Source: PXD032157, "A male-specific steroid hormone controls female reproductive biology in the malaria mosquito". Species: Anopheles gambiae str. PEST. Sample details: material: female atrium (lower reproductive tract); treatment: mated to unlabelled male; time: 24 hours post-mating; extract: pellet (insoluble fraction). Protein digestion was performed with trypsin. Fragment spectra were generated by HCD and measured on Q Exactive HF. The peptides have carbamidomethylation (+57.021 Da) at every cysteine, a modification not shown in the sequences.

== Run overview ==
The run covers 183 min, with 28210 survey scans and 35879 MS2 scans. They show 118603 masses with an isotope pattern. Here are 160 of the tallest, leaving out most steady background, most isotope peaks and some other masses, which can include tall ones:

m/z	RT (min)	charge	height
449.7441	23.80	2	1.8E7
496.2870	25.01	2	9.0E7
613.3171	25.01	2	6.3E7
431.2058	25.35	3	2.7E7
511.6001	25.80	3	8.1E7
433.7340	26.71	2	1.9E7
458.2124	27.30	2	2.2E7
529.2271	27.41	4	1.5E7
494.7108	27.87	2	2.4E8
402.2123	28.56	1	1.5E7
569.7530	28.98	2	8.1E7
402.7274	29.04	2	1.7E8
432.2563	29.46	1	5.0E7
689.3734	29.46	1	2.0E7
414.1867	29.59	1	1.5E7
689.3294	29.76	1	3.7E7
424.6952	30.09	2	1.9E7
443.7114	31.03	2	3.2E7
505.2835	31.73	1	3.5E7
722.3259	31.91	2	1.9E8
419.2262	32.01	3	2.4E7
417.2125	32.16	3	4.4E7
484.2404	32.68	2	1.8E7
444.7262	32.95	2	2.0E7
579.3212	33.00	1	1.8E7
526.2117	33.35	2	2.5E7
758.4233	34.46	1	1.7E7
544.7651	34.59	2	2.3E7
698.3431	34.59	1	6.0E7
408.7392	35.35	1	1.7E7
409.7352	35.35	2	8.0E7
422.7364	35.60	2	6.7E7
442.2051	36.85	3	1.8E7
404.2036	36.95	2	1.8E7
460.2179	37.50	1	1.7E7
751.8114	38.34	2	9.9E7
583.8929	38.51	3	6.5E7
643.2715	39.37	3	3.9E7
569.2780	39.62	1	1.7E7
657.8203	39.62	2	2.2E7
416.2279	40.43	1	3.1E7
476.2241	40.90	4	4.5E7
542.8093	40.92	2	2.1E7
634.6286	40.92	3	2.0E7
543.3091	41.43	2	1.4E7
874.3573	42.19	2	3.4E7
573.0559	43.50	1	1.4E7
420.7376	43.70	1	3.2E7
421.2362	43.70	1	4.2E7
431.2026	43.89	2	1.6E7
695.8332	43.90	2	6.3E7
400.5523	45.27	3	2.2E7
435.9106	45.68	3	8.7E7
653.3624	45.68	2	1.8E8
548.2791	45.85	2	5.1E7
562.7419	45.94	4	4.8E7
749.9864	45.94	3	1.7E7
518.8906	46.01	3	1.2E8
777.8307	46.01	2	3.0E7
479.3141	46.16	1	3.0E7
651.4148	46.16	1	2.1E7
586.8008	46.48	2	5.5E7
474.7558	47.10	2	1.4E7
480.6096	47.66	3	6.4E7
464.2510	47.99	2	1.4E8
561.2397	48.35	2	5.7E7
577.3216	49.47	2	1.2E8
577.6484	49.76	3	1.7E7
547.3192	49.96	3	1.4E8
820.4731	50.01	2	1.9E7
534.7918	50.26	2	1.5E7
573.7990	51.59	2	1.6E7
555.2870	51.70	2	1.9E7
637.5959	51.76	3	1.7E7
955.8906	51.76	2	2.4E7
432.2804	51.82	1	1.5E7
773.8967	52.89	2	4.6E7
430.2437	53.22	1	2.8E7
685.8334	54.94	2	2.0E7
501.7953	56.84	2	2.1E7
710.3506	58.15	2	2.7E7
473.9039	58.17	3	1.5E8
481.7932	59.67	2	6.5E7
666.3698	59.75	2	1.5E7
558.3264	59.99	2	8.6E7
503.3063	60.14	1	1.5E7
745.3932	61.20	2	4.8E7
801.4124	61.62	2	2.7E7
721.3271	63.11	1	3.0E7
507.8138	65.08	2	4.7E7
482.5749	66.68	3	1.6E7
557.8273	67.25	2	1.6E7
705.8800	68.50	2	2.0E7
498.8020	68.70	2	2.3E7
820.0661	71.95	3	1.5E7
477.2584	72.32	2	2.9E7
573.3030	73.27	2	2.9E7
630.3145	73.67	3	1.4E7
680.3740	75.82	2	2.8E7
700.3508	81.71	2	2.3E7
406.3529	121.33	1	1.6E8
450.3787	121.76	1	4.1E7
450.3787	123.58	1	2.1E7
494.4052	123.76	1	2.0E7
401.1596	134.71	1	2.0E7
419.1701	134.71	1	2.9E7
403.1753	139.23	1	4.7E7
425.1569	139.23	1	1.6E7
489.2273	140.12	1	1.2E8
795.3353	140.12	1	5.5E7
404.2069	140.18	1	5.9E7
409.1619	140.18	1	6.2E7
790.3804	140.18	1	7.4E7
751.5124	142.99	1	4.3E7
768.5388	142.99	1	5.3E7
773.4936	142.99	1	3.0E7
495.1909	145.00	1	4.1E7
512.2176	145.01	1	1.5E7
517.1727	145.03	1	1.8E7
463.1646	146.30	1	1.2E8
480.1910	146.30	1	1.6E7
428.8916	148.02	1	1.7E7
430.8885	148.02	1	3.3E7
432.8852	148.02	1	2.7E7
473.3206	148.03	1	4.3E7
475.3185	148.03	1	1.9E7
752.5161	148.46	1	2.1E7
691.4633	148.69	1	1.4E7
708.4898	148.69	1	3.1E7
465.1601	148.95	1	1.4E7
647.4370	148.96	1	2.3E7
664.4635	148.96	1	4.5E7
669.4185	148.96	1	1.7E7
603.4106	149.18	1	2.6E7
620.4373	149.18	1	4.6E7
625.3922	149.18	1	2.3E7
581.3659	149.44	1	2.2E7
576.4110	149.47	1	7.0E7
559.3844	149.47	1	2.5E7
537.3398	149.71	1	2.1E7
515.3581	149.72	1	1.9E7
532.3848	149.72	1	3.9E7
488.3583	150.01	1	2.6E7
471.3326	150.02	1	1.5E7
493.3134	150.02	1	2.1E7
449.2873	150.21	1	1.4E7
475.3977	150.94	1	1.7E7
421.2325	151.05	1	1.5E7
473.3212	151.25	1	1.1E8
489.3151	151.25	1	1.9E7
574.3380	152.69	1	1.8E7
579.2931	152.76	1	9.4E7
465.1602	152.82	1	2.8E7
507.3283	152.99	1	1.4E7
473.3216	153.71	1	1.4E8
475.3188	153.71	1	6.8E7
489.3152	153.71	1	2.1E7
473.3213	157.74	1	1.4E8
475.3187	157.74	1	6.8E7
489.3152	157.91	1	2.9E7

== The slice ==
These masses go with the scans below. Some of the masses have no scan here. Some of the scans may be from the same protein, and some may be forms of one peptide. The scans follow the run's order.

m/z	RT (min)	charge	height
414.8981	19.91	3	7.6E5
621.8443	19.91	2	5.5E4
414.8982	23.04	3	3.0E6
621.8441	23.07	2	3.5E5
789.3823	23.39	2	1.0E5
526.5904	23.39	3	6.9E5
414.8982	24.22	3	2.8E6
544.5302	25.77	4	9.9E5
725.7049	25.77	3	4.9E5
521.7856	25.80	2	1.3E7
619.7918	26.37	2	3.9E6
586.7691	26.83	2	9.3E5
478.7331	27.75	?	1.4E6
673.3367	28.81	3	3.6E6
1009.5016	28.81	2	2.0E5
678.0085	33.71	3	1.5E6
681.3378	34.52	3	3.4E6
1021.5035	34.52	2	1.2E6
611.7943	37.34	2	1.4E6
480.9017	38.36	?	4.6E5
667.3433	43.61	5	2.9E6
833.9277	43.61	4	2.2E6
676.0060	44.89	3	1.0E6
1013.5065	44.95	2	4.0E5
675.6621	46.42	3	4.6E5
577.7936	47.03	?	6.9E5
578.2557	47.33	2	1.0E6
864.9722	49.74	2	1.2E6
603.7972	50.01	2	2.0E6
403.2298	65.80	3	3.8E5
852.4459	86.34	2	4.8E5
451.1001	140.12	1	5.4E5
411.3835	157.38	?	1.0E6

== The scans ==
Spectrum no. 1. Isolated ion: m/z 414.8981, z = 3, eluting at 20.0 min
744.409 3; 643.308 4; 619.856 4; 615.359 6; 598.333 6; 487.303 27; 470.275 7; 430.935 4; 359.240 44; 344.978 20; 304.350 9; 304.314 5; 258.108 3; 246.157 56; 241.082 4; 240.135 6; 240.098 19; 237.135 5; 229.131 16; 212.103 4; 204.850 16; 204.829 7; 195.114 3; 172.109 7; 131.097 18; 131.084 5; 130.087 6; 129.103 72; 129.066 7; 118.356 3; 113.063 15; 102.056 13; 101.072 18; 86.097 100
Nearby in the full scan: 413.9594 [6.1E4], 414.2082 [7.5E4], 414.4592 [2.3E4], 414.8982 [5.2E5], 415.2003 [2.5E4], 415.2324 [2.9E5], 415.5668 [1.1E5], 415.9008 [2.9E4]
Fragment ions:
246.157	y(2)+ +GR[+14.0157]
359.240	y(3)+ +I
487.303	y(4)+ +Q
615.359	y(5)+ +Q
744.409	y(6)+ +E
172.109	y(1)-NH3+
229.131	y(2)-NH3+
470.275	y(4)-NH3+
598.333	y(5)-NH3+
240.098	int. EQ-H2O
258.108	int. EQ
86.097	L/I immonium
101.072	Q immonium
102.056	E immonium
Proposed peptide: IKEQEQQIGR[+14.0157] - 0.90
From: Plugin (AGAP009368, D2K8K7)

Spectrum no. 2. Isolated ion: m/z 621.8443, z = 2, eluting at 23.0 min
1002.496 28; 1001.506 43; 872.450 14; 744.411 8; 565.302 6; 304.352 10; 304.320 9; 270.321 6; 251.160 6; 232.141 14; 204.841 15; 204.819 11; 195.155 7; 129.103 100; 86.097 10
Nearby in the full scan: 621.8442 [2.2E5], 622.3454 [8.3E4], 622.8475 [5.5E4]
Fragment ions:
232.141	y(2)+ +GR
744.411	y(6)+
872.450	y(7)+ +Q
1001.506	y(8)+ +E
565.302	y(9)++ +K
86.097	L/I immonium
Proposed peptide: IKEQE[+14.0157]QQIGR - 0.80; else another sequence or form - 0.20
From: Plugin (AGAP009368, D2K8K7), if the peptide is right

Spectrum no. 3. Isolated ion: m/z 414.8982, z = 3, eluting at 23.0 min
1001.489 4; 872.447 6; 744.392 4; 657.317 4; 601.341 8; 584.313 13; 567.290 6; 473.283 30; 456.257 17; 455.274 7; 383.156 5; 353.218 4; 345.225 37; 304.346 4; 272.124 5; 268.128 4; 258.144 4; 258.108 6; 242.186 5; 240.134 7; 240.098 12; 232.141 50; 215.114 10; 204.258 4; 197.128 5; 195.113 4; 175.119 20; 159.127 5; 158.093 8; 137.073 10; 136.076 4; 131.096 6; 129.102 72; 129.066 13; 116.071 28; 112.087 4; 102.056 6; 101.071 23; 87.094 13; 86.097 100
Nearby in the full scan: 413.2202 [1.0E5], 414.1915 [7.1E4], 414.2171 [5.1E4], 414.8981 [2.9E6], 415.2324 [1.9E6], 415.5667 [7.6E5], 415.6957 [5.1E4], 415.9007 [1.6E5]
Fragment ions:
175.119	y(1)+ +R
232.141	y(2)+ +G
345.225	y(3)+ +I
473.283	y(4)+ +Q
601.341	y(5)+ +Q
744.392	y(6)+ +E[+14.0157]
872.447	y(7)+ +Q
1001.489	y(8)+ +E
242.186	b(2)+ +IK
158.093	y(1)-NH3+
215.114	y(2)-NH3+
455.274	y(4)-H2O+
456.257	y(4)-NH3+
584.313	y(5)-NH3+
353.218	b(3)-H2O+
240.098	int. EQ-H2O
240.134	int. KE-H2O
258.108	int. EQ
258.144	int. KE
272.124	int. QE[+14.0157]
86.097	L/I immonium
101.071	Q immonium
102.056	E immonium
112.087	R-NH3 immonium
Proposed peptide: IKEQE[+14.0157]QQIGR - 0.85; else another sequence or form - 0.15
From: Plugin (AGAP009368, D2K8K7)

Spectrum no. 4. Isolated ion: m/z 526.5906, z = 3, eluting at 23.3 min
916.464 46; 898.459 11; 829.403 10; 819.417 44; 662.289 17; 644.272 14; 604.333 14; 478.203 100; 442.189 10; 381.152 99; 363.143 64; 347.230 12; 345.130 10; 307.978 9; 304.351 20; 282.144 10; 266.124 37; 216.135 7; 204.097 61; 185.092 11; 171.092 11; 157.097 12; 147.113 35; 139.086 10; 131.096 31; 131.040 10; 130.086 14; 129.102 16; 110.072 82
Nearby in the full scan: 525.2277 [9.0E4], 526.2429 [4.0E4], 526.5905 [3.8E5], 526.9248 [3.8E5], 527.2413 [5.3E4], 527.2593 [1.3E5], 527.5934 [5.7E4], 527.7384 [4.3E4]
Fragment ions:
147.113	y(1)+ +K
347.230	y(3)+ +SI
604.333	y(5)+ +EQ
819.417	y(7)+ +SQ
916.464	y(8)+ +P
266.124	b(2)+ +HQ
381.152	b(3)+ +D
478.203	b(4)+ +P
662.289	b(6)+ +PS
129.102	y(1)-H2O+
130.086	y(1)-NH3+
898.459	y(8)-H2O+
363.143	b(3)-H2O+
644.272	b(6)-H2O+
157.097	int. PS-CO
185.092	int. PS
282.144	int. PPS
110.072	H immonium
Proposed peptide: HQDPPSPSQEQSIK - 0.99
From: Plugin (AGAP009368, D2K8K7)

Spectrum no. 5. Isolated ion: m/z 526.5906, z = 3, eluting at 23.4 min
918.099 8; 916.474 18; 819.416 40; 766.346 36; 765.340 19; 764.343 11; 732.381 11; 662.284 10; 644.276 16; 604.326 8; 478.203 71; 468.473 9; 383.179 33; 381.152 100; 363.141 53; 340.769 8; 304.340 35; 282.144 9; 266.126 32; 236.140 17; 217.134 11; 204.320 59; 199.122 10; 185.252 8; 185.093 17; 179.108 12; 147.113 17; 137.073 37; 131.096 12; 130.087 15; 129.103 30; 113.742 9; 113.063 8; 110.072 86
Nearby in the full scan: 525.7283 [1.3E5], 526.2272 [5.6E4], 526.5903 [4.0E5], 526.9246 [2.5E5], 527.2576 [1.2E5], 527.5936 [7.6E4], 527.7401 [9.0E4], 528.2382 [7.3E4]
Same precursor as scan 4 and at about the same time. The peaks in common include that scan's b(2)+, b(3)+, b(4)+, b(6)+, y(1)+, y(5)+, y(7)+ and y(8)+.
Fragment ions:
147.113	y(1)+ +K
604.326	y(5)+
732.381	y(6)+ +Q
819.416	y(7)+ +S
916.474	y(8)+ +P
266.126	b(2)+ +HQ
381.152	b(3)+ +D
478.203	b(4)+ +P
662.284	b(6)+ +PS
129.103	y(1)-H2O+
130.087	y(1)-NH3+
363.141	b(3)-H2O+
644.276	b(6)-H2O+
185.093	int. PS
282.144	int. PPS
110.072	H immonium
Proposed peptide: HQDPPSPSQEQSIK - 0.99
From: Plugin (AGAP009368, D2K8K7)

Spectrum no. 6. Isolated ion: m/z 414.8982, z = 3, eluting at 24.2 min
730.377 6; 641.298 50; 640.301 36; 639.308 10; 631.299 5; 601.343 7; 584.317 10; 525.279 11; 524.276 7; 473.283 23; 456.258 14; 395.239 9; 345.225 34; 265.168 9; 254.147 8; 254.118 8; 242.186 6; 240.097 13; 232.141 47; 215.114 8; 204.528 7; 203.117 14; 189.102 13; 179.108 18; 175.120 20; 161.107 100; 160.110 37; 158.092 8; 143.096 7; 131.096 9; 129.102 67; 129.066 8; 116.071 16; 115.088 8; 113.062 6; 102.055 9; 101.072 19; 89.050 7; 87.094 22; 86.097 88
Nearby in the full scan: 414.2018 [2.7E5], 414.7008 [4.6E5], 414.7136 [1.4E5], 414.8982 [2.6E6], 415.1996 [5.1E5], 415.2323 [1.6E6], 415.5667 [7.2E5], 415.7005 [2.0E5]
The same precursor as scan 3. A modification may sit on another residue here, which would move the fragments between the two sites. Recurring here: that scan's b(2)+, y(1)+, y(2)+, y(3)+, y(4)+ and y(5)+.
Fragment ions:
175.120	y(1)+ +R
232.141	y(2)+ +G
345.225	y(3)+ +I
473.283	y(4)+ +Q
601.343	y(5)+ +Q
730.377	y(6)+ +E
242.186	b(2)+ +IK
158.092	y(1)-NH3+
215.114	y(2)-NH3+
456.258	y(4)-NH3+
584.317	y(5)-NH3+
86.097	L/I immonium
101.072	Q immonium
102.055	E immonium
Proposed peptide: IKE[+14.0157]QEQQIGR - 0.70; else IKEQE[+14.0157]QQIGR - 0.15; else another sequence or form - 0.15
From: Plugin (AGAP009368, D2K8K7)

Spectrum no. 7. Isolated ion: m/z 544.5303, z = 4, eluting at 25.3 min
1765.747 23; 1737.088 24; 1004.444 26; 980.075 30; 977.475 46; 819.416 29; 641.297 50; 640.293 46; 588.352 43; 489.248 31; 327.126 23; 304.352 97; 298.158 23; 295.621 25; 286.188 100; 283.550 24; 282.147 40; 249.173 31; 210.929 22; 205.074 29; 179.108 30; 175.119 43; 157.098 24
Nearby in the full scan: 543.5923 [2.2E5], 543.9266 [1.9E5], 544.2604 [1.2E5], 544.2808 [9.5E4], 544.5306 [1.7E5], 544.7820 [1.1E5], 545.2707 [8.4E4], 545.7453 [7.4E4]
Fragment ions:
819.416	y(7)+
977.475	b(8)+
489.248	b(8)++
Proposed peptide: RLQAQHQDPPSPSQEQSIK via the M+1 peak - 0.60; else another sequence or form - 0.40
From: Plugin (AGAP009368, D2K8K7), if the peptide is right

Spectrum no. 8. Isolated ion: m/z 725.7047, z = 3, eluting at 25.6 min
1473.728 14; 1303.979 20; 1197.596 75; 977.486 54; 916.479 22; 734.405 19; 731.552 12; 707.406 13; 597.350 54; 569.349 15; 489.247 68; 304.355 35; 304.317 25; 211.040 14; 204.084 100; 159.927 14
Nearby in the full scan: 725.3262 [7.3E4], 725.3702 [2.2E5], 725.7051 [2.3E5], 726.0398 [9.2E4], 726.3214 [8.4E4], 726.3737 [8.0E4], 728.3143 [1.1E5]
Fragment ions:
916.479	y(8)+
1197.596	y(11)+ +PPS
597.350	b(5)+
734.405	b(6)+ +H
977.486	b(8)+ +QD
489.247	b(8)++
569.349	a(5)+
Proposed peptide: RLQAQHQDPPSPSQEQSIK via the M+1 peak - 0.60; else another sequence or form - 0.40
From: Plugin (AGAP009368, D2K8K7), if the peptide is right

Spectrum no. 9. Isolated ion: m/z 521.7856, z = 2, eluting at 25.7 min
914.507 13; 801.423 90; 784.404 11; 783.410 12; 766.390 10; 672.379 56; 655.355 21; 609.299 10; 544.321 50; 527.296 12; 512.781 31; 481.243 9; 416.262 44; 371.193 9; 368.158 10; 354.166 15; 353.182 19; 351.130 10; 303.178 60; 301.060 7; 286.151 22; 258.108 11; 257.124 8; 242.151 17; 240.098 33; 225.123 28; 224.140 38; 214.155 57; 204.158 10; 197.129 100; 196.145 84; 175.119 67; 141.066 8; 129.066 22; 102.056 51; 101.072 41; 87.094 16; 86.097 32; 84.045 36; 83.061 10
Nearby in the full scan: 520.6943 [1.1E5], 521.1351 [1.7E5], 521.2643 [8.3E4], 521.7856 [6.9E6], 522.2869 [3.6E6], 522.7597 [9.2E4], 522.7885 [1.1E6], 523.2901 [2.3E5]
Fragment ions: no ion series assigned
Proposed peptide: not identified

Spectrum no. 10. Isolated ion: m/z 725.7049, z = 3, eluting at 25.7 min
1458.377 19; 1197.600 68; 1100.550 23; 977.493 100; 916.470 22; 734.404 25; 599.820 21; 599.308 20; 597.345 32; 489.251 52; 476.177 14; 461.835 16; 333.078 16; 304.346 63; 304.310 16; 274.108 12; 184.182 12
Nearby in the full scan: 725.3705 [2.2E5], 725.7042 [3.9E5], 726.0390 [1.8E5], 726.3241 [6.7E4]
Fragment ions:
916.470	y(8)+
1100.550	y(10)+ +PS
1197.600	y(11)+ +P
599.308	y(11)++
597.345	b(5)+
734.404	b(6)+ +H
977.493	b(8)+ +QD
489.251	b(8)++
Proposed peptide: RLQAQHQDPPSPSQEQSIK via the M+1 peak - 0.90
From: Plugin (AGAP009368, D2K8K7)

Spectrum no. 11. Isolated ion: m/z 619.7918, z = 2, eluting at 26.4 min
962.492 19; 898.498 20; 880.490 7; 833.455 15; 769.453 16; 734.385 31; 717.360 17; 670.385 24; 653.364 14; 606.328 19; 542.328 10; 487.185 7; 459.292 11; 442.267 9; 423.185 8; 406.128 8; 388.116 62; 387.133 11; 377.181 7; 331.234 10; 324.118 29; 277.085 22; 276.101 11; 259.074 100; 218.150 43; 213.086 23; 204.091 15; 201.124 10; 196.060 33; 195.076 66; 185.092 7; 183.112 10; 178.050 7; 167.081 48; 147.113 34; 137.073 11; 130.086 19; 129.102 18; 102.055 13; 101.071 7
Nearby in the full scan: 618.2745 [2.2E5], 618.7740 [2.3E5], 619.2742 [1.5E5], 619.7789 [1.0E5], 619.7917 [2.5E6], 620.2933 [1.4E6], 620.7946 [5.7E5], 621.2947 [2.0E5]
Fragment ions:
147.113	y(1)+ +K
218.150	y(2)+ +A
331.234	y(3)+ +L
459.292	y(4)+ +Q
606.328	y(5)+ +M[+15.9949]
734.385	y(6)+ +Q
833.455	y(7)+ +V
962.492	y(8)+ +E
277.085	b(2)+ +EM[+15.9949]
406.128	b(3)+ +E
129.102	y(1)-H2O+
130.086	y(1)-NH3+
201.124	y(2)-NH3+
442.267	y(4)-NH3+
542.328	y(5)-CH4SO+
670.385	y(6)-CH4SO+
717.360	y(6)-NH3+
769.453	y(7)-CH4SO+
898.498	y(8)-CH4SO+
213.086	b(2)-CH4SO+
259.074	b(2)-H2O+
388.116	b(3)-H2O+
487.185	b(4)-H2O+
102.055	a(1)+
276.101	int. QM[+15.9949]
101.071	Q immonium
Proposed peptide: EM[+15.9949]EVQM[+15.9949]QLAK - 0.99
From: Plugin (AGAP009368, D2K8K7)

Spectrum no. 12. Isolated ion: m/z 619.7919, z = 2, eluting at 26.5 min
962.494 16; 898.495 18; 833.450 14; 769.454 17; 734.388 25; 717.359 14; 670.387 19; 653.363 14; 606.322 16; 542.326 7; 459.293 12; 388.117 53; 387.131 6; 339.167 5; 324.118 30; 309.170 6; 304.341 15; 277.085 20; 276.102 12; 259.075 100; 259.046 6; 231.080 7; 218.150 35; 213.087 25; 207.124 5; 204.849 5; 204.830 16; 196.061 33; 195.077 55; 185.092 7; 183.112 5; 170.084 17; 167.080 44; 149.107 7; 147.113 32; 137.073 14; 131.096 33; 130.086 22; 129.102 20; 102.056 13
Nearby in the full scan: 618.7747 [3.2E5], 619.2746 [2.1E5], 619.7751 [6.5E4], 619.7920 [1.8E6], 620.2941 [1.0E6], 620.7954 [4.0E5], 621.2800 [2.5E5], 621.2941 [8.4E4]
The same precursor as scan 11 and at about the same time. Shared peaks include scan 11's b(2)+, y(1)+, y(2)+, y(4)+, y(5)+, y(6)+, y(7)+ and y(8)+.
Fragment ions:
147.113	y(1)+ +K
218.150	y(2)+ +A
459.293	y(4)+ +QL
606.322	y(5)+ +M[+15.9949]
734.388	y(6)+ +Q
833.450	y(7)+ +V
962.494	y(8)+ +E
277.085	b(2)+ +EM[+15.9949]
129.102	y(1)-H2O+
130.086	y(1)-NH3+
542.326	y(5)-CH4SO+
670.387	y(6)-CH4SO+
717.359	y(6)-NH3+
769.454	y(7)-CH4SO+
898.495	y(8)-CH4SO+
213.087	b(2)-CH4SO+
259.075	b(2)-H2O+
388.117	b(3)-H2O+
102.056	a(1)+
276.102	int. QM[+15.9949]
Proposed peptide: EM[+15.9949]EVQM[+15.9949]QLAK - 0.99
From: Plugin (AGAP009368, D2K8K7)

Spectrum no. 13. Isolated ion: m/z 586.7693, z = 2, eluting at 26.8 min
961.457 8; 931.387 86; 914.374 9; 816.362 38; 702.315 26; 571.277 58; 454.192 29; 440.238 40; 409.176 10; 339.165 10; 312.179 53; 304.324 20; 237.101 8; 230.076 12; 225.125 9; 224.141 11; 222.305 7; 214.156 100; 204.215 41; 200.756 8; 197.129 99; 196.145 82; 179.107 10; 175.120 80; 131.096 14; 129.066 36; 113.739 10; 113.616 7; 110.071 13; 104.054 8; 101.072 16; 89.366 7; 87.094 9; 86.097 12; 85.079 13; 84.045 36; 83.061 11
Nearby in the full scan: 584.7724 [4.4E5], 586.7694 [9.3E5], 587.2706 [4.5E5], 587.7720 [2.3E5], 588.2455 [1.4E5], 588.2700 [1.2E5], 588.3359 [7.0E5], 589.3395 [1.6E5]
Fragment ions:
175.120	y(1)+ +R
312.179	y(2)+ +H
440.238	y(3)+ +Q
571.277	y(4)+ +M
702.315	y(5)+ +M
816.362	y(6)+ +N
931.387	y(7)+ +D
914.374	y(7)-NH3+
224.141	b(2)-H2O+
225.125	b(2)-NH3+
339.165	b(3)-H2O+
454.192	b(4)-NH3+
101.072	a(1)+
214.156	a(2)+
230.076	int. DN
84.045	Q-NH3 immonium
86.097	L/I immonium
104.054	M immonium
110.071	H immonium
Proposed peptide: QIDNMMQHR - 0.99
From: Plugin (AGAP009368, D2K8K7)

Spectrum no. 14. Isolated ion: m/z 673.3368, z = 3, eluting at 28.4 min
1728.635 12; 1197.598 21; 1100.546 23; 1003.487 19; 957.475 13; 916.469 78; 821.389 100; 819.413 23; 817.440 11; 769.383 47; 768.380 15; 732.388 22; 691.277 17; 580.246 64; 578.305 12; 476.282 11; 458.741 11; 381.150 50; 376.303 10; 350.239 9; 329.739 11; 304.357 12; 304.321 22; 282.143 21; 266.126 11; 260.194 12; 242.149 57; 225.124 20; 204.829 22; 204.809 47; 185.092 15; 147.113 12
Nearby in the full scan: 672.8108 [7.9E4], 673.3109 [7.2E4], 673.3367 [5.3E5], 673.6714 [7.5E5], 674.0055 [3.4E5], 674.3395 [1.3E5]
Against scan 4, the neutral mass is about 440.24 Da heavier. Shared peaks include that scan's y(1)+, y(7)+ and y(8)+. Shifted by that mass: scan 4's b(3)+ to 821.389 (b(7)+ here).
Fragment ions:
147.113	y(1)+ +K
260.194	y(2)+ +I
732.388	y(6)+
819.413	y(7)+ +S
916.469	y(8)+ +P
458.741	y(8)++
1003.487	y(9)+ +S
1100.546	y(10)+ +P
1197.598	y(11)+ +P
242.149	b(2)+ +LQ
578.305	b(5)+ +AQH
821.389	b(7)+ +QD
225.124	b(2)-NH3+
185.092	int. PS
266.126	int. QH
282.143	int. PPS
381.150	int. HQD
Proposed peptide: LQAQHQDPPSPSQEQSIK - 0.99
From: Plugin (AGAP009368, D2K8K7)

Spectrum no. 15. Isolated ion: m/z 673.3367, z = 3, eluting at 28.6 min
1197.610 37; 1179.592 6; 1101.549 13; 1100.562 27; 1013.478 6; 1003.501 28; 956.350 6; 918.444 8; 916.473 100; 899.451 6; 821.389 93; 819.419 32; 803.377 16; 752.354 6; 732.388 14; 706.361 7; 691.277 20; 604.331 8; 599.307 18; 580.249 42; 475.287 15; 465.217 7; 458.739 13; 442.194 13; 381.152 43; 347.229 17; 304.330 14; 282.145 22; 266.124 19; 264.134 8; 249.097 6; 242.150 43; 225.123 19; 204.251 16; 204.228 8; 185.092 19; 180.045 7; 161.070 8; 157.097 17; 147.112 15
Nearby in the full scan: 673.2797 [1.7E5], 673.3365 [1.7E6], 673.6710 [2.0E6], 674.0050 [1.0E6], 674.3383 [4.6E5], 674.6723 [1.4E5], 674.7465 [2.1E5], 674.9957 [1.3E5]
Same precursor as scan 14 and at about the same time. The peaks in common include scan 14's y(1)+, y(6)+, y(7)+, y(8)+, y(8)++, y(9)+, y(10)+ and y(11)+.
Fragment ions:
147.112	y(1)+ +K
347.229	y(3)+ +SI
475.287	y(4)+ +Q
604.331	y(5)+ +E
732.388	y(6)+ +Q
819.419	y(7)+ +S
916.473	y(8)+ +P
458.739	y(8)++
1003.501	y(9)+ +S
1100.562	y(10)+ +P
1197.610	y(11)+ +P
599.307	y(11)++
242.150	b(2)+ +LQ
706.361	b(6)+
821.389	b(7)+ +D
918.444	b(8)+ +P
899.451	y(8)-NH3+
1179.592	y(11)-H2O+
225.123	b(2)-NH3+
803.377	b(7)-H2O+
157.097	int. PS-CO
185.092	int. PS
264.134	int. PPS-H2O
266.124	int. QH
282.145	int. PPS
381.152	int. HQD
442.194	int. PSQE
465.217	int. QAQH
Proposed peptide: LQAQHQDPPSPSQEQSIK - 0.99
From: Plugin (AGAP009368, D2K8K7)

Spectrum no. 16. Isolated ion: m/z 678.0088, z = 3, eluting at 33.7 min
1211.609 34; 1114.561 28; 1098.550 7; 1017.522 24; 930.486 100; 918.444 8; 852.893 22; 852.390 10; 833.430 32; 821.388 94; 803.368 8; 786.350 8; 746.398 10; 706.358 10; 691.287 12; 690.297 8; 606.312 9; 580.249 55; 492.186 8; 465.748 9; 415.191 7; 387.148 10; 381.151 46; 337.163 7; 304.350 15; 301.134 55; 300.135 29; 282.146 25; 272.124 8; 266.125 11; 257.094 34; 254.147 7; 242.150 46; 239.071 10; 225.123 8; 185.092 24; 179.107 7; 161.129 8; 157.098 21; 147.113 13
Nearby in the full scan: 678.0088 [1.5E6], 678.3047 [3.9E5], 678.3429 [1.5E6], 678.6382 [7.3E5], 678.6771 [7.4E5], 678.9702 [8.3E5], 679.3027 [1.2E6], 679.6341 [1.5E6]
Compared with scan 14, the neutral mass is about 14.02 Da heavier. Recurring here: scan 14's b(2)+, b(7)+ and y(1)+. Shifted by that mass, divided by the ion's charge: that scan's y(6)+ to 746.398, y(7)+ to 833.430, y(8)+ to 930.486, y(8)++ to 465.748, y(9)+ to 1017.522.
Fragment ions:
147.113	y(1)+ +K
746.398	y(6)+
833.430	y(7)+ +S
930.486	y(8)+ +P
465.748	y(8)++
1017.522	y(9)+ +S
1114.561	y(10)+ +P
1211.609	y(11)+ +P
606.312	y(11)++
242.150	b(2)+ +LQ
706.358	b(6)+
821.388	b(7)+ +D
918.444	b(8)+ +P
225.123	b(2)-NH3+
803.368	b(7)-H2O+
157.098	int. PS-CO
185.092	int. PS
266.125	int. QH
272.124	int. QE[+14.0157]
282.146	int. PPS
337.163	int. AQH
381.151	int. HQD
Proposed peptide: LQAQHQDPPSPSQE[+14.0157]QSIK - 0.80; else another sequence or form - 0.20
From: Plugin (AGAP009368, D2K8K7), if the peptide is right

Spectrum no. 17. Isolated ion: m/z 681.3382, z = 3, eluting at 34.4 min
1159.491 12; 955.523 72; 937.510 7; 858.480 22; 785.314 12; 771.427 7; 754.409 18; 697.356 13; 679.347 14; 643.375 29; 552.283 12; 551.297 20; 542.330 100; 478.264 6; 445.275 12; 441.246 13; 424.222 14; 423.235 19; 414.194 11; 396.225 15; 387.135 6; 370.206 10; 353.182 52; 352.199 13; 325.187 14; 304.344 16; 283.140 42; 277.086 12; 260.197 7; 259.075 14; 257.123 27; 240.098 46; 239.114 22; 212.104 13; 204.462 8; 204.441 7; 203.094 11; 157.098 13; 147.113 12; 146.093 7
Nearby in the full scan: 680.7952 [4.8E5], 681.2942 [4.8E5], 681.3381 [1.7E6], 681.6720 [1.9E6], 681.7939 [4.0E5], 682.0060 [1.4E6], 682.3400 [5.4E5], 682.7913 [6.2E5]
Fragment ions:
147.113	y(1)+ +K
260.197	y(2)+ +I
445.275	y(4)+ +GQ
542.330	y(5)+ +P
643.375	y(6)+ +T
771.427	y(7)+ +Q
858.480	y(8)+ +S
955.523	y(9)+ +P
478.264	y(9)++
257.123	b(2)+ +QQ
370.206	b(3)+ +L
441.246	b(4)+ +A
697.356	b(6)+ +QQ
754.409	y(7)-NH3+
937.510	y(9)-H2O+
239.114	b(2)-H2O+
240.098	b(2)-NH3+
352.199	b(3)-H2O+
353.182	b(3)-NH3+
423.235	b(4)-H2O+
424.222	b(4)-NH3+
551.297	b(5)-H2O+
552.283	b(5)-NH3+
679.347	b(6)-H2O+
212.104	int. NP
259.075	int. M[+15.9949]E-H2O
277.086	int. M[+15.9949]E
283.140	int. PGQ
396.225	int. PGQI
414.194	int. PSQT
Proposed peptide: QQLAQQM[+15.9949]ENPSQTPGQIK - 0.99
From: Plugin (AGAP009368, D2K8K7)

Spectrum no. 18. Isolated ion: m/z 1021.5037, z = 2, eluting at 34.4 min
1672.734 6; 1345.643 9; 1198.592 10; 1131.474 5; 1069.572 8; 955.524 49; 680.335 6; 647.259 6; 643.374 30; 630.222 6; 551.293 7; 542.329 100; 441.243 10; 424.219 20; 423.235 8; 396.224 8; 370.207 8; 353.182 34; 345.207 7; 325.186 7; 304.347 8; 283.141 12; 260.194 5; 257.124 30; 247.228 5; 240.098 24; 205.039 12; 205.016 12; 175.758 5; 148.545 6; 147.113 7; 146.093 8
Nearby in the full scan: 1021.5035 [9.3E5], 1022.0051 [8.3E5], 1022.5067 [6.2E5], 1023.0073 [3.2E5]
The same neutral mass as scan 17, in a different charge state and at about the same time. Recurring here: that scan's b(2)+, b(3)+, b(4)+, y(1)+, y(2)+, y(5)+, y(6)+ and y(9)+.
Fragment ions:
147.113	y(1)+ +K
260.194	y(2)+ +I
542.329	y(5)+ +PGQ
643.374	y(6)+ +T
955.524	y(9)+ +PSQ
1069.572	y(10)+ +N
1198.592	y(11)+ +E
1345.643	y(12)+ +M[+15.9949]
257.124	b(2)+ +QQ
370.207	b(3)+ +L
441.243	b(4)+ +A
240.098	b(2)-NH3+
353.182	b(3)-NH3+
423.235	b(4)-H2O+
424.219	b(4)-NH3+
551.293	b(5)-H2O+
680.335	b(6)-NH3+
283.141	int. PGQ
396.224	int. PGQI
Proposed peptide: QQLAQQM[+15.9949]ENPSQTPGQIK - 0.99
From: Plugin (AGAP009368, D2K8K7)

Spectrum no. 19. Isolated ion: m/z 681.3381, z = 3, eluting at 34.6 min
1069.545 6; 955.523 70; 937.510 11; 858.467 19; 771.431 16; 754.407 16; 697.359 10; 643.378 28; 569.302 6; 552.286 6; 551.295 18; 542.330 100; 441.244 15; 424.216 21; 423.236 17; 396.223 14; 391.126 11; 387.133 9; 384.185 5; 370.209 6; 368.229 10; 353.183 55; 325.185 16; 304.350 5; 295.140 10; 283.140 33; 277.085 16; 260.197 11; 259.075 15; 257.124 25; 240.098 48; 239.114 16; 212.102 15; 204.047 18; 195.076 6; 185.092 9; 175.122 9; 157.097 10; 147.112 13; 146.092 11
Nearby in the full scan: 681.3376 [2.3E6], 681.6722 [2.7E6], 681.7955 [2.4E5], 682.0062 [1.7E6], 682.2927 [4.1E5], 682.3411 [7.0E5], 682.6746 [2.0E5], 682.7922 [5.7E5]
The same precursor as scan 17 and at about the same time. The peaks in common include scan 17's b(6)+, y(1)+, y(2)+, y(5)+, y(6)+, y(7)+, y(8)+ and y(9)+.
Fragment ions:
147.112	y(1)+ +K
260.197	y(2)+ +I
542.330	y(5)+ +PGQ
643.378	y(6)+ +T
771.431	y(7)+ +Q
858.467	y(8)+ +S
955.523	y(9)+ +P
257.124	b(2)+ +QQ
370.209	b(3)+ +L
441.244	b(4)+ +A
569.302	b(5)+ +Q
697.359	b(6)+ +Q
754.407	y(7)-NH3+
937.510	y(9)-H2O+
239.114	b(2)-H2O+
240.098	b(2)-NH3+
353.183	b(3)-NH3+
423.236	b(4)-H2O+
424.216	b(4)-NH3+
551.295	b(5)-H2O+
157.097	int. PS-CO
185.092	int. PS
212.102	int. NP
259.075	int. M[+15.9949]E-H2O
277.085	int. M[+15.9949]E
283.140	int. PGQ
384.185	int. QTPG
391.126	int. M[+15.9949]EN
396.223	int. PGQI
Proposed peptide: QQLAQQM[+15.9949]ENPSQTPGQIK - 0.99
From: Plugin (AGAP009368, D2K8K7)

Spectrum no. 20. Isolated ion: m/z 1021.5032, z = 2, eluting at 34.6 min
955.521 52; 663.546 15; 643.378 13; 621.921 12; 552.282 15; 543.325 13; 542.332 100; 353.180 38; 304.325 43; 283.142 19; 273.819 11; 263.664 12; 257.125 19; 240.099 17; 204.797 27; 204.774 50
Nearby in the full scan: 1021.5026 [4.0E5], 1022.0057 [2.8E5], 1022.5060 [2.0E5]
The same neutral mass as scan 19, in a different charge state and at about the same time. Recurring here: that scan's b(2)+, y(5)+, y(6)+ and y(9)+.
Fragment ions:
542.332	y(5)+
643.378	y(6)+ +T
955.521	y(9)+ +PSQ
257.125	b(2)+ +QQ
240.099	b(2)-NH3+
353.180	b(3)-NH3+
552.282	b(5)-NH3+
283.142	int. PGQ
Proposed peptide: QQLAQQM[+15.9949]ENPSQTPGQIK - 0.60; else another sequence or form - 0.40
From: Plugin (AGAP009368, D2K8K7), if the peptide is right

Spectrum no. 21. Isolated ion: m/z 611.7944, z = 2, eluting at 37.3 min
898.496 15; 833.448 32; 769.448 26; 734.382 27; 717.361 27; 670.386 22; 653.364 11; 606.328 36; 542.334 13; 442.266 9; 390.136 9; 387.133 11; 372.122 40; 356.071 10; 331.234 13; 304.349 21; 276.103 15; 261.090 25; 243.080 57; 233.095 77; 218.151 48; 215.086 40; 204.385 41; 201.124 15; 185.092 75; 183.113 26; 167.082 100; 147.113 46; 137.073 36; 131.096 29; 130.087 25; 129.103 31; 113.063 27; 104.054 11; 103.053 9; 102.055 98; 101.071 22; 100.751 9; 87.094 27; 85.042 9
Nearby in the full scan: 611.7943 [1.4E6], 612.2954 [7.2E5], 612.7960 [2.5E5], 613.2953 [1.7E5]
Compared with scan 11, this peptide measures about 15.99 Da lighter. Recurring here: scan 11's y(1)+, y(2)+, y(3)+, y(5)+, y(6)+ and y(7)+. Shifted by that mass: scan 11's b(2)+ to 261.090, b(3)+ to 390.136.
Fragment ions:
147.113	y(1)+ +K
218.151	y(2)+ +A
331.234	y(3)+ +L
606.328	y(5)+ +M[+15.9949]Q
734.382	y(6)+ +Q
833.448	y(7)+ +V
261.090	b(2)+ +EM
390.136	b(3)+ +E
129.103	y(1)-H2O+
130.087	y(1)-NH3+
201.124	y(2)-NH3+
442.266	y(4)-NH3+
670.386	y(6)-CH4SO+
717.361	y(6)-NH3+
898.496	y(8)-CH4SO+
243.080	b(2)-H2O+
372.122	b(3)-H2O+
102.055	a(1)+
233.095	a(2)+
276.103	int. QM[+15.9949]
101.071	Q immonium
104.054	M immonium
Proposed peptide: EMEVQM[+15.9949]QLAK - 0.99
From: Plugin (AGAP009368, D2K8K7)

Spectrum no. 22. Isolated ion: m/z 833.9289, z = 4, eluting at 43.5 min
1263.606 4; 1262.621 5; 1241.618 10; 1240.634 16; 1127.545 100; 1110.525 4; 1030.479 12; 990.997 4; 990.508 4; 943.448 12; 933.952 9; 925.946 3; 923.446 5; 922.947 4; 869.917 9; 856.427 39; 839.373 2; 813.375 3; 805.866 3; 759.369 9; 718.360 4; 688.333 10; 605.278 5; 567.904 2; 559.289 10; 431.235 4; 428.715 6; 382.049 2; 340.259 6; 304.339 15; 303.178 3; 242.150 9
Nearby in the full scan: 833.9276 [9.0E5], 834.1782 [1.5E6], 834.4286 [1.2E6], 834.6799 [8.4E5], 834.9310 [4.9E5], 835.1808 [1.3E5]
Fragment ions:
303.178	y(2)+ +QR
431.235	y(3)+ +Q
559.289	y(4)+ +Q
688.333	y(5)+ +E
759.369	y(6)+ +A
856.427	y(7)+ +P
428.715	y(7)++
943.448	y(8)+ +S
1030.479	y(9)+ +S
1127.545	y(10)+ +P
1240.634	y(11)+ +L
922.947	y(16)++
340.259	b(3)+ +ILL
1110.525	y(10)-NH3+
242.150	int. LQ
605.278	int. PQNHQ
718.360	int. PQNHQL
923.446	y(16)++ isotope
Proposed peptide: ILLQQQLNEHRDPQNHQLPSSPAEQQQR - 0.90
From: Plugin (AGAP009368, D2K8K7)

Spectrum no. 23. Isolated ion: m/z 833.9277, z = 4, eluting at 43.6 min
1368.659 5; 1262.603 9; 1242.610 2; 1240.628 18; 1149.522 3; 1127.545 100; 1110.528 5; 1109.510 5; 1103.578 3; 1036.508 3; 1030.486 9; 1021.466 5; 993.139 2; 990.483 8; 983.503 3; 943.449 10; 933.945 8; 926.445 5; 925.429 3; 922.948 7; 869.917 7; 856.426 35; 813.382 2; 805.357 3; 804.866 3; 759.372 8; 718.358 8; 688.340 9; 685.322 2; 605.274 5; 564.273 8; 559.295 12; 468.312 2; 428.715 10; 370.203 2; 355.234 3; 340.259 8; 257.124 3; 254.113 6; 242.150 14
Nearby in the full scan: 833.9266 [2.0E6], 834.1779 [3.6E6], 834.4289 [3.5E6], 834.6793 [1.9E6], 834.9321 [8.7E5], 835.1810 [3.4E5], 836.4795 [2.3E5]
The same precursor as scan 22 and at about the same time. Shared peaks include that scan's y(6)+, y(7)+, y(7)++, y(8)+, y(9)+, y(10)+, y(11)+ and y(16)++.
Fragment ions:
559.295	y(4)+
688.340	y(5)+ +E
759.372	y(6)+ +A
856.426	y(7)+ +P
428.715	y(7)++
943.449	y(8)+ +S
1030.486	y(9)+ +S
1127.545	y(10)+ +P
564.273	y(10)++
1240.628	y(11)+ +L
922.948	y(16)++
340.259	b(3)+ +ILL
468.312	b(4)+ +Q
1103.578	b(18)++
926.445	y(8)-NH3+
1110.528	y(10)-NH3+
242.150	int. LQ
257.124	int. QQ
355.234	int. LLQ
605.274	int. PQNHQ
718.358	int. PQNHQL
Proposed peptide: ILLQQQLNEHRDPQNHQLPSSPAEQQQR - 0.90
From: Plugin (AGAP009368, D2K8K7)

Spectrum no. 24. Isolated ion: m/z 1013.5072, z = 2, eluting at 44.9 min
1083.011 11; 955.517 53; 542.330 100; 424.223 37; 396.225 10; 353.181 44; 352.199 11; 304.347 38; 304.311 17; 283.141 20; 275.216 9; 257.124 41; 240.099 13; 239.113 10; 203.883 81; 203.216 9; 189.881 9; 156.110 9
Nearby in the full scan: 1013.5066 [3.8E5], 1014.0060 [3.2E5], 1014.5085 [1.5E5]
Against scan 19, this peptide measures about 15.99 Da lighter. The peaks in common include that scan's b(2)+, y(5)+ and y(9)+.
Fragment ions:
542.330	y(5)+
955.517	y(9)+
257.124	b(2)+ +QQ
239.113	b(2)-H2O+
240.099	b(2)-NH3+
352.199	b(3)-H2O+
353.181	b(3)-NH3+
424.223	b(4)-NH3+
283.141	int. PGQ
396.225	int. PGQI
Proposed peptide: QQLAQQMENPSQTPGQIK - 0.60; else another sequence or form - 0.40
From: Plugin (AGAP009368, D2K8K7), if the peptide is right

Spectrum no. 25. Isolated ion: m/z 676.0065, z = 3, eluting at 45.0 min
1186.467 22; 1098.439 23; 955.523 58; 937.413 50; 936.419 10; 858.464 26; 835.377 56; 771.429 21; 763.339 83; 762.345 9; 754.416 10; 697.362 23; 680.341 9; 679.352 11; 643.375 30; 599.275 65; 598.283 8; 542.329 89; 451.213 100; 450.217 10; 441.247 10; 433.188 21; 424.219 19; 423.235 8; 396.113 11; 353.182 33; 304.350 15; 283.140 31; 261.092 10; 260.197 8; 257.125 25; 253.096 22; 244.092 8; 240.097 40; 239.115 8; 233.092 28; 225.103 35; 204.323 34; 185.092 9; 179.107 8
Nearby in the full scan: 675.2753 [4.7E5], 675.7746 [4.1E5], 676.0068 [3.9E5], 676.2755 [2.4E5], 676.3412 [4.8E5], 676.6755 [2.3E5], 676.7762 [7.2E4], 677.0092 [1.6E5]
Relative to scan 19, the neutral mass is about 15.99 Da lighter. Shared peaks include that scan's b(4)+, b(6)+, y(2)+, y(5)+, y(6)+, y(7)+, y(8)+ and y(9)+.
Fragment ions:
260.197	y(2)+ +IK
542.329	y(5)+ +PGQ
643.375	y(6)+ +T
771.429	y(7)+ +Q
858.464	y(8)+ +S
955.523	y(9)+ +P
257.125	b(2)+ +QQ
441.247	b(4)+ +LA
697.362	b(6)+ +QQ
754.416	y(7)-NH3+
239.115	b(2)-H2O+
240.097	b(2)-NH3+
353.182	b(3)-NH3+
423.235	b(4)-H2O+
424.219	b(4)-NH3+
679.352	b(6)-H2O+
680.341	b(6)-NH3+
283.140	int. PGQ
Proposed peptide: QQLAQQMENPSQTPGQIK - 0.99
From: Plugin (AGAP009368, D2K8K7)

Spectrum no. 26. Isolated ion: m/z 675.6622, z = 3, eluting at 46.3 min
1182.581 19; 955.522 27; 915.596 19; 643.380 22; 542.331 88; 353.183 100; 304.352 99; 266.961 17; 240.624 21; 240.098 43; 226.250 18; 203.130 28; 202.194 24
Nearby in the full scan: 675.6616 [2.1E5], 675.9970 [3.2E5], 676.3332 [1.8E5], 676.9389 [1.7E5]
Against scan 19, the neutral mass is about 17.03 Da lighter. Shared peaks include scan 19's y(5)+, y(6)+ and y(9)+. Moved by the same mass: that scan's b(2)+ to 240.098, b(3)+ to 353.183.
Fragment ions:
542.331	y(5)+
643.380	y(6)+ +T
955.522	y(9)+ +PSQ
240.098	b(2)+ +[-17.0265]-QQ
353.183	b(3)+ +L
Proposed peptide: [-17.0265]-QQLAQQM[+15.9949]ENPSQTPGQIK - 0.90
From: Plugin (AGAP009368, D2K8K7)

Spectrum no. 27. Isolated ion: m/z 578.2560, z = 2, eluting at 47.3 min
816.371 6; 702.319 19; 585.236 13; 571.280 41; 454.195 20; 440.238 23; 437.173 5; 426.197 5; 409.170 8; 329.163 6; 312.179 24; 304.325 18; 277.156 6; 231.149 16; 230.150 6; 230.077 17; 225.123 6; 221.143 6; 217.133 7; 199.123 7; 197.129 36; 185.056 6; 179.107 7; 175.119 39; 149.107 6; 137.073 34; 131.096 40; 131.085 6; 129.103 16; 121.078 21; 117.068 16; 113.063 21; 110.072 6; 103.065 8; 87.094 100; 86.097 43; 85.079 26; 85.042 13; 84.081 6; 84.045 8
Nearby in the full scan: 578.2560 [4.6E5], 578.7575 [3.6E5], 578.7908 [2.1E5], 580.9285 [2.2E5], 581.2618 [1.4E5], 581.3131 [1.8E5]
Compared with scan 13, the neutral mass is about 17.03 Da lighter. Shared peaks include scan 13's y(1)+, y(2)+, y(3)+, y(4)+, y(5)+ and y(6)+.
Fragment ions:
175.119	y(1)+ +R
312.179	y(2)+ +H
440.238	y(3)+ +Q
571.280	y(4)+ +M
702.319	y(5)+ +M
816.371	y(6)+ +N
225.123	b(2)+ +[-17.0265]-QI
454.195	b(4)+ +DN
585.236	b(5)+ +M
437.173	b(4)-NH3+
84.045	a(1)+
197.129	a(2)+
426.197	a(4)+
230.077	int. DN
86.097	L/I immonium
110.072	H immonium
Proposed peptide: [-17.0265]-QIDNMMQHR - 0.99
From: Plugin (AGAP009368, D2K8K7)

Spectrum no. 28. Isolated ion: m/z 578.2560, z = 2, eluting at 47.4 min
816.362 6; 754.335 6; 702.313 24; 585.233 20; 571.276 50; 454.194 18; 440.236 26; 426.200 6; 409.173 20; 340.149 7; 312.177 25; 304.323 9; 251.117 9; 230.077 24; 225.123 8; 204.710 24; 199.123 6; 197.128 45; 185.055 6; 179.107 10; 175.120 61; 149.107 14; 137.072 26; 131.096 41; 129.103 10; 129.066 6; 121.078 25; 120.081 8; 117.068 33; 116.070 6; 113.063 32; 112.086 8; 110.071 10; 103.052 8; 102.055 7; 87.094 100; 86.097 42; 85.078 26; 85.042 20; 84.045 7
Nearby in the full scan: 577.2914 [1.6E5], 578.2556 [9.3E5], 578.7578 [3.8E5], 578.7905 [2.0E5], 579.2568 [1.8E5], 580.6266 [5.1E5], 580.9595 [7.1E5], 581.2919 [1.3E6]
The same precursor as scan 27 and at about the same time. The peaks in common include scan 27's b(4)+, b(5)+, y(1)+, y(2)+, y(3)+, y(4)+, y(5)+ and y(6)+.
Fragment ions:
175.120	y(1)+ +R
312.177	y(2)+ +H
440.236	y(3)+ +Q
571.276	y(4)+ +M
702.313	y(5)+ +M
816.362	y(6)+ +N
225.123	b(2)+ +[-17.0265]-QI
340.149	b(3)+ +D
454.194	b(4)+ +N
585.233	b(5)+ +M
84.045	a(1)+
197.128	a(2)+
426.200	a(4)+
230.077	int. DN
86.097	L/I immonium
110.071	H immonium
112.086	R-NH3 immonium
Proposed peptide: [-17.0265]-QIDNMMQHR - 0.99
From: Plugin (AGAP009368, D2K8K7)

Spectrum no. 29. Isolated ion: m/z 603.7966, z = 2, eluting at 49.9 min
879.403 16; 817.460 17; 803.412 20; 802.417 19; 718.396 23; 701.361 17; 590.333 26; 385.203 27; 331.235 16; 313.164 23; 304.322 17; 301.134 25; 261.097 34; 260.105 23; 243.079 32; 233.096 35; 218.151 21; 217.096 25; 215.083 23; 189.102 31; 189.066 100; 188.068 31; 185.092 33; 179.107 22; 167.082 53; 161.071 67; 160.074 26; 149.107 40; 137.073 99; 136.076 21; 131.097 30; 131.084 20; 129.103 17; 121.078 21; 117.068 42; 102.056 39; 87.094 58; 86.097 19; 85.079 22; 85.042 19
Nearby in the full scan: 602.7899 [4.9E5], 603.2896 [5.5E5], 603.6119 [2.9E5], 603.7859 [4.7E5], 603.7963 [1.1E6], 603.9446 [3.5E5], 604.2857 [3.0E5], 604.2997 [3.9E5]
Relative to scan 21, the neutral mass is about 16.00 Da lighter. The peaks in common include that scan's y(2)+ and y(3)+. Shifted by that mass: scan 21's y(5)+ to 590.333, y(6)+ to 718.396, y(7)+ to 817.460.
Fragment ions:
218.151	y(2)+ +AK
331.235	y(3)+ +L
590.333	y(5)+ +MQ
718.396	y(6)+ +Q
817.460	y(7)+ +V
129.103	y(1)-H2O+
701.361	y(6)-NH3+
243.079	b(2)-H2O+
102.056	a(1)+
233.096	a(2)+
86.097	L/I immonium
Proposed peptide: EMEVQMQLAK - 0.99
From: Plugin (AGAP009368, D2K8K7)

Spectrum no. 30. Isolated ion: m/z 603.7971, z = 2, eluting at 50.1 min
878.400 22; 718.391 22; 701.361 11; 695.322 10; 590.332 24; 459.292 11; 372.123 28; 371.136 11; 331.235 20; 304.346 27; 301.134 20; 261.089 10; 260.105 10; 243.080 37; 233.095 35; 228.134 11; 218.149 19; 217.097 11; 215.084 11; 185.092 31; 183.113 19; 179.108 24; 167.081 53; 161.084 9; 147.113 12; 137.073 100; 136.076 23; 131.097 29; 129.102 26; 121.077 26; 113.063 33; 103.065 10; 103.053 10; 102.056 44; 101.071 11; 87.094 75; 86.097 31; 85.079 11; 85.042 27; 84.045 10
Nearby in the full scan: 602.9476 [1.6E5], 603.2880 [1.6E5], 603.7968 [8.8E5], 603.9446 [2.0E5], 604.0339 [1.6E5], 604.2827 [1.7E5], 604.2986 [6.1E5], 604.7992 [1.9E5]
Same precursor as scan 29 and at about the same time. Recurring here: that scan's y(2)+, y(3)+, y(5)+ and y(6)+.
Fragment ions:
147.113	y(1)+ +K
218.149	y(2)+ +A
331.235	y(3)+ +L
459.292	y(4)+ +Q
590.332	y(5)+ +M
718.391	y(6)+ +Q
261.089	b(2)+ +EM
129.102	y(1)-H2O+
701.361	y(6)-NH3+
243.080	b(2)-H2O+
372.123	b(3)-H2O+
102.056	a(1)+
233.095	a(2)+
84.045	E-H2O immonium
86.097	L/I immonium
101.071	Q immonium
Proposed peptide: EMEVQMQLAK - 0.99
From: Plugin (AGAP009368, D2K8K7)

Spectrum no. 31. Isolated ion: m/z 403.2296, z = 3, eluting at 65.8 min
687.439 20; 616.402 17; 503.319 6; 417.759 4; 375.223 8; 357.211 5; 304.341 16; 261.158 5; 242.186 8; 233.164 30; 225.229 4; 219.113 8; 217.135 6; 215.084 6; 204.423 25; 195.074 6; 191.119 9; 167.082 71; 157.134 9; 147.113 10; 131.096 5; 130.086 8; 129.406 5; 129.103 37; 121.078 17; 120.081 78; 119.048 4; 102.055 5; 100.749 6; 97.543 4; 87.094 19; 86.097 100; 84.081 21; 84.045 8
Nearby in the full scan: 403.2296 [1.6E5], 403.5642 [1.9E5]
Fragment ions:
147.113	y(1)+ +K
375.223	y(3)+ +LD
503.319	y(4)+ +K
616.402	y(5)+ +L
687.439	y(6)+ +A
417.759	y(7)++ +F
129.103	y(1)-H2O+
130.086	y(1)-NH3+
357.211	y(3)-H2O+
102.055	a(1)+
191.119	int. FA-CO
219.113	int. FA
233.164	int. LF-CO
242.186	int. LK
261.158	int. LF
84.045	E-H2O immonium
84.081	K-NH3 immonium
86.097	L/I immonium
120.081	F immonium
Proposed peptide: EMLFALKLDK - 0.95
From: Plugin (AGAP009368, D2K8K7)

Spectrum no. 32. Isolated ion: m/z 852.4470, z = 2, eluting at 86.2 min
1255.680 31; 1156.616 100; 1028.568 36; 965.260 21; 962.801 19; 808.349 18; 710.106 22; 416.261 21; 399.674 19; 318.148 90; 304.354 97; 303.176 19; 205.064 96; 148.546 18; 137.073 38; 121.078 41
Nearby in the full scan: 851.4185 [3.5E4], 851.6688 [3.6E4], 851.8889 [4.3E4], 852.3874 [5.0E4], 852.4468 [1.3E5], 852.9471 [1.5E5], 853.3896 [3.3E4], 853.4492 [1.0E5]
Fragment ions: no ion series assigned
Proposed peptide: no peptide assigned

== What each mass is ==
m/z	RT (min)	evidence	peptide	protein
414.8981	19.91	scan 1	IKEQEQQIGR[+14.0157]	Plugin (D2K8K7)
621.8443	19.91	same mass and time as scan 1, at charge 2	IKEQEQQIGR[+14.0157]	Plugin (D2K8K7)
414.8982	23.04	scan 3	IKEQE[+14.0157]QQIGR	Plugin (D2K8K7)
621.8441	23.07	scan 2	IKEQE[+14.0157]QQIGR (uncertain)	Plugin (D2K8K7), if the peptide is right
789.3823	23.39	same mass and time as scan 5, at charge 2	HQDPPSPSQEQSIK	Plugin (D2K8K7)
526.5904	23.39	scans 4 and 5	HQDPPSPSQEQSIK	Plugin (D2K8K7)
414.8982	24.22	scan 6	IKE[+14.0157]QEQQIGR (site uncertain)	Plugin (D2K8K7)
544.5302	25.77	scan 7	RLQAQHQDPPSPSQEQSIK via the M+1 peak (uncertain)	Plugin (D2K8K7), if the peptide is right
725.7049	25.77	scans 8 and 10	RLQAQHQDPPSPSQEQSIK via the M+1 peak	Plugin (D2K8K7)
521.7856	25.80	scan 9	unlabelled	-
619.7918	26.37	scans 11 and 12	EM[+15.9949]EVQM[+15.9949]QLAK	Plugin (D2K8K7)
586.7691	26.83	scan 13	QIDNMMQHR	Plugin (D2K8K7)
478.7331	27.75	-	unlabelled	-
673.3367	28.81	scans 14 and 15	LQAQHQDPPSPSQEQSIK	Plugin (D2K8K7)
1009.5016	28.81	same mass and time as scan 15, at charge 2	LQAQHQDPPSPSQEQSIK	Plugin (D2K8K7)
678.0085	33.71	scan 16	LQAQHQDPPSPSQE[+14.0157]QSIK (uncertain)	Plugin (D2K8K7), if the peptide is right
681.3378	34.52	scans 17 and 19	QQLAQQM[+15.9949]ENPSQTPGQIK	Plugin (D2K8K7)
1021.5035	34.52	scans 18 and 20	QQLAQQM[+15.9949]ENPSQTPGQIK	Plugin (D2K8K7)
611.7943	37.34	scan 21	EMEVQM[+15.9949]QLAK	Plugin (D2K8K7)
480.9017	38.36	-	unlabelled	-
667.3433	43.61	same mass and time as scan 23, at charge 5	ILLQQQLNEHRDPQNHQLPSSPAEQQQR	Plugin (D2K8K7)
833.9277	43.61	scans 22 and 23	ILLQQQLNEHRDPQNHQLPSSPAEQQQR	Plugin (D2K8K7)
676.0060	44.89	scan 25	QQLAQQMENPSQTPGQIK	Plugin (D2K8K7)
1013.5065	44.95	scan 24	QQLAQQMENPSQTPGQIK (uncertain)	Plugin (D2K8K7), if the peptide is right
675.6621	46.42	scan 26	[-17.0265]-QQLAQQM[+15.9949]ENPSQTPGQIK	Plugin (D2K8K7)
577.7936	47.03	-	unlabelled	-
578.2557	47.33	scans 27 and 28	[-17.0265]-QIDNMMQHR	Plugin (D2K8K7)
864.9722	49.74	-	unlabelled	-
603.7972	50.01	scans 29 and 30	EMEVQMQLAK	Plugin (D2K8K7)
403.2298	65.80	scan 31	EMLFALKLDK	Plugin (D2K8K7)
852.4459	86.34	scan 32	unlabelled	-
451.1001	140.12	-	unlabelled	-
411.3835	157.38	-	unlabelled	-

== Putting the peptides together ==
- Scans 1, 3, 4, 5, 6, 10, 11, 12, 13, 14, 15, 17, 18, 19, 21, 22, 23, 25, 26, 27, 28, 29, 30 and 31: 9 peptides of Plugin (AGAP009368, D2K8K7). These scans cover residues 251-259, 261-308, 315-332, 341-350 and 365-383 of its 557 residues. Scans 2, 7, 8, 16, 20 and 24 may belong here too.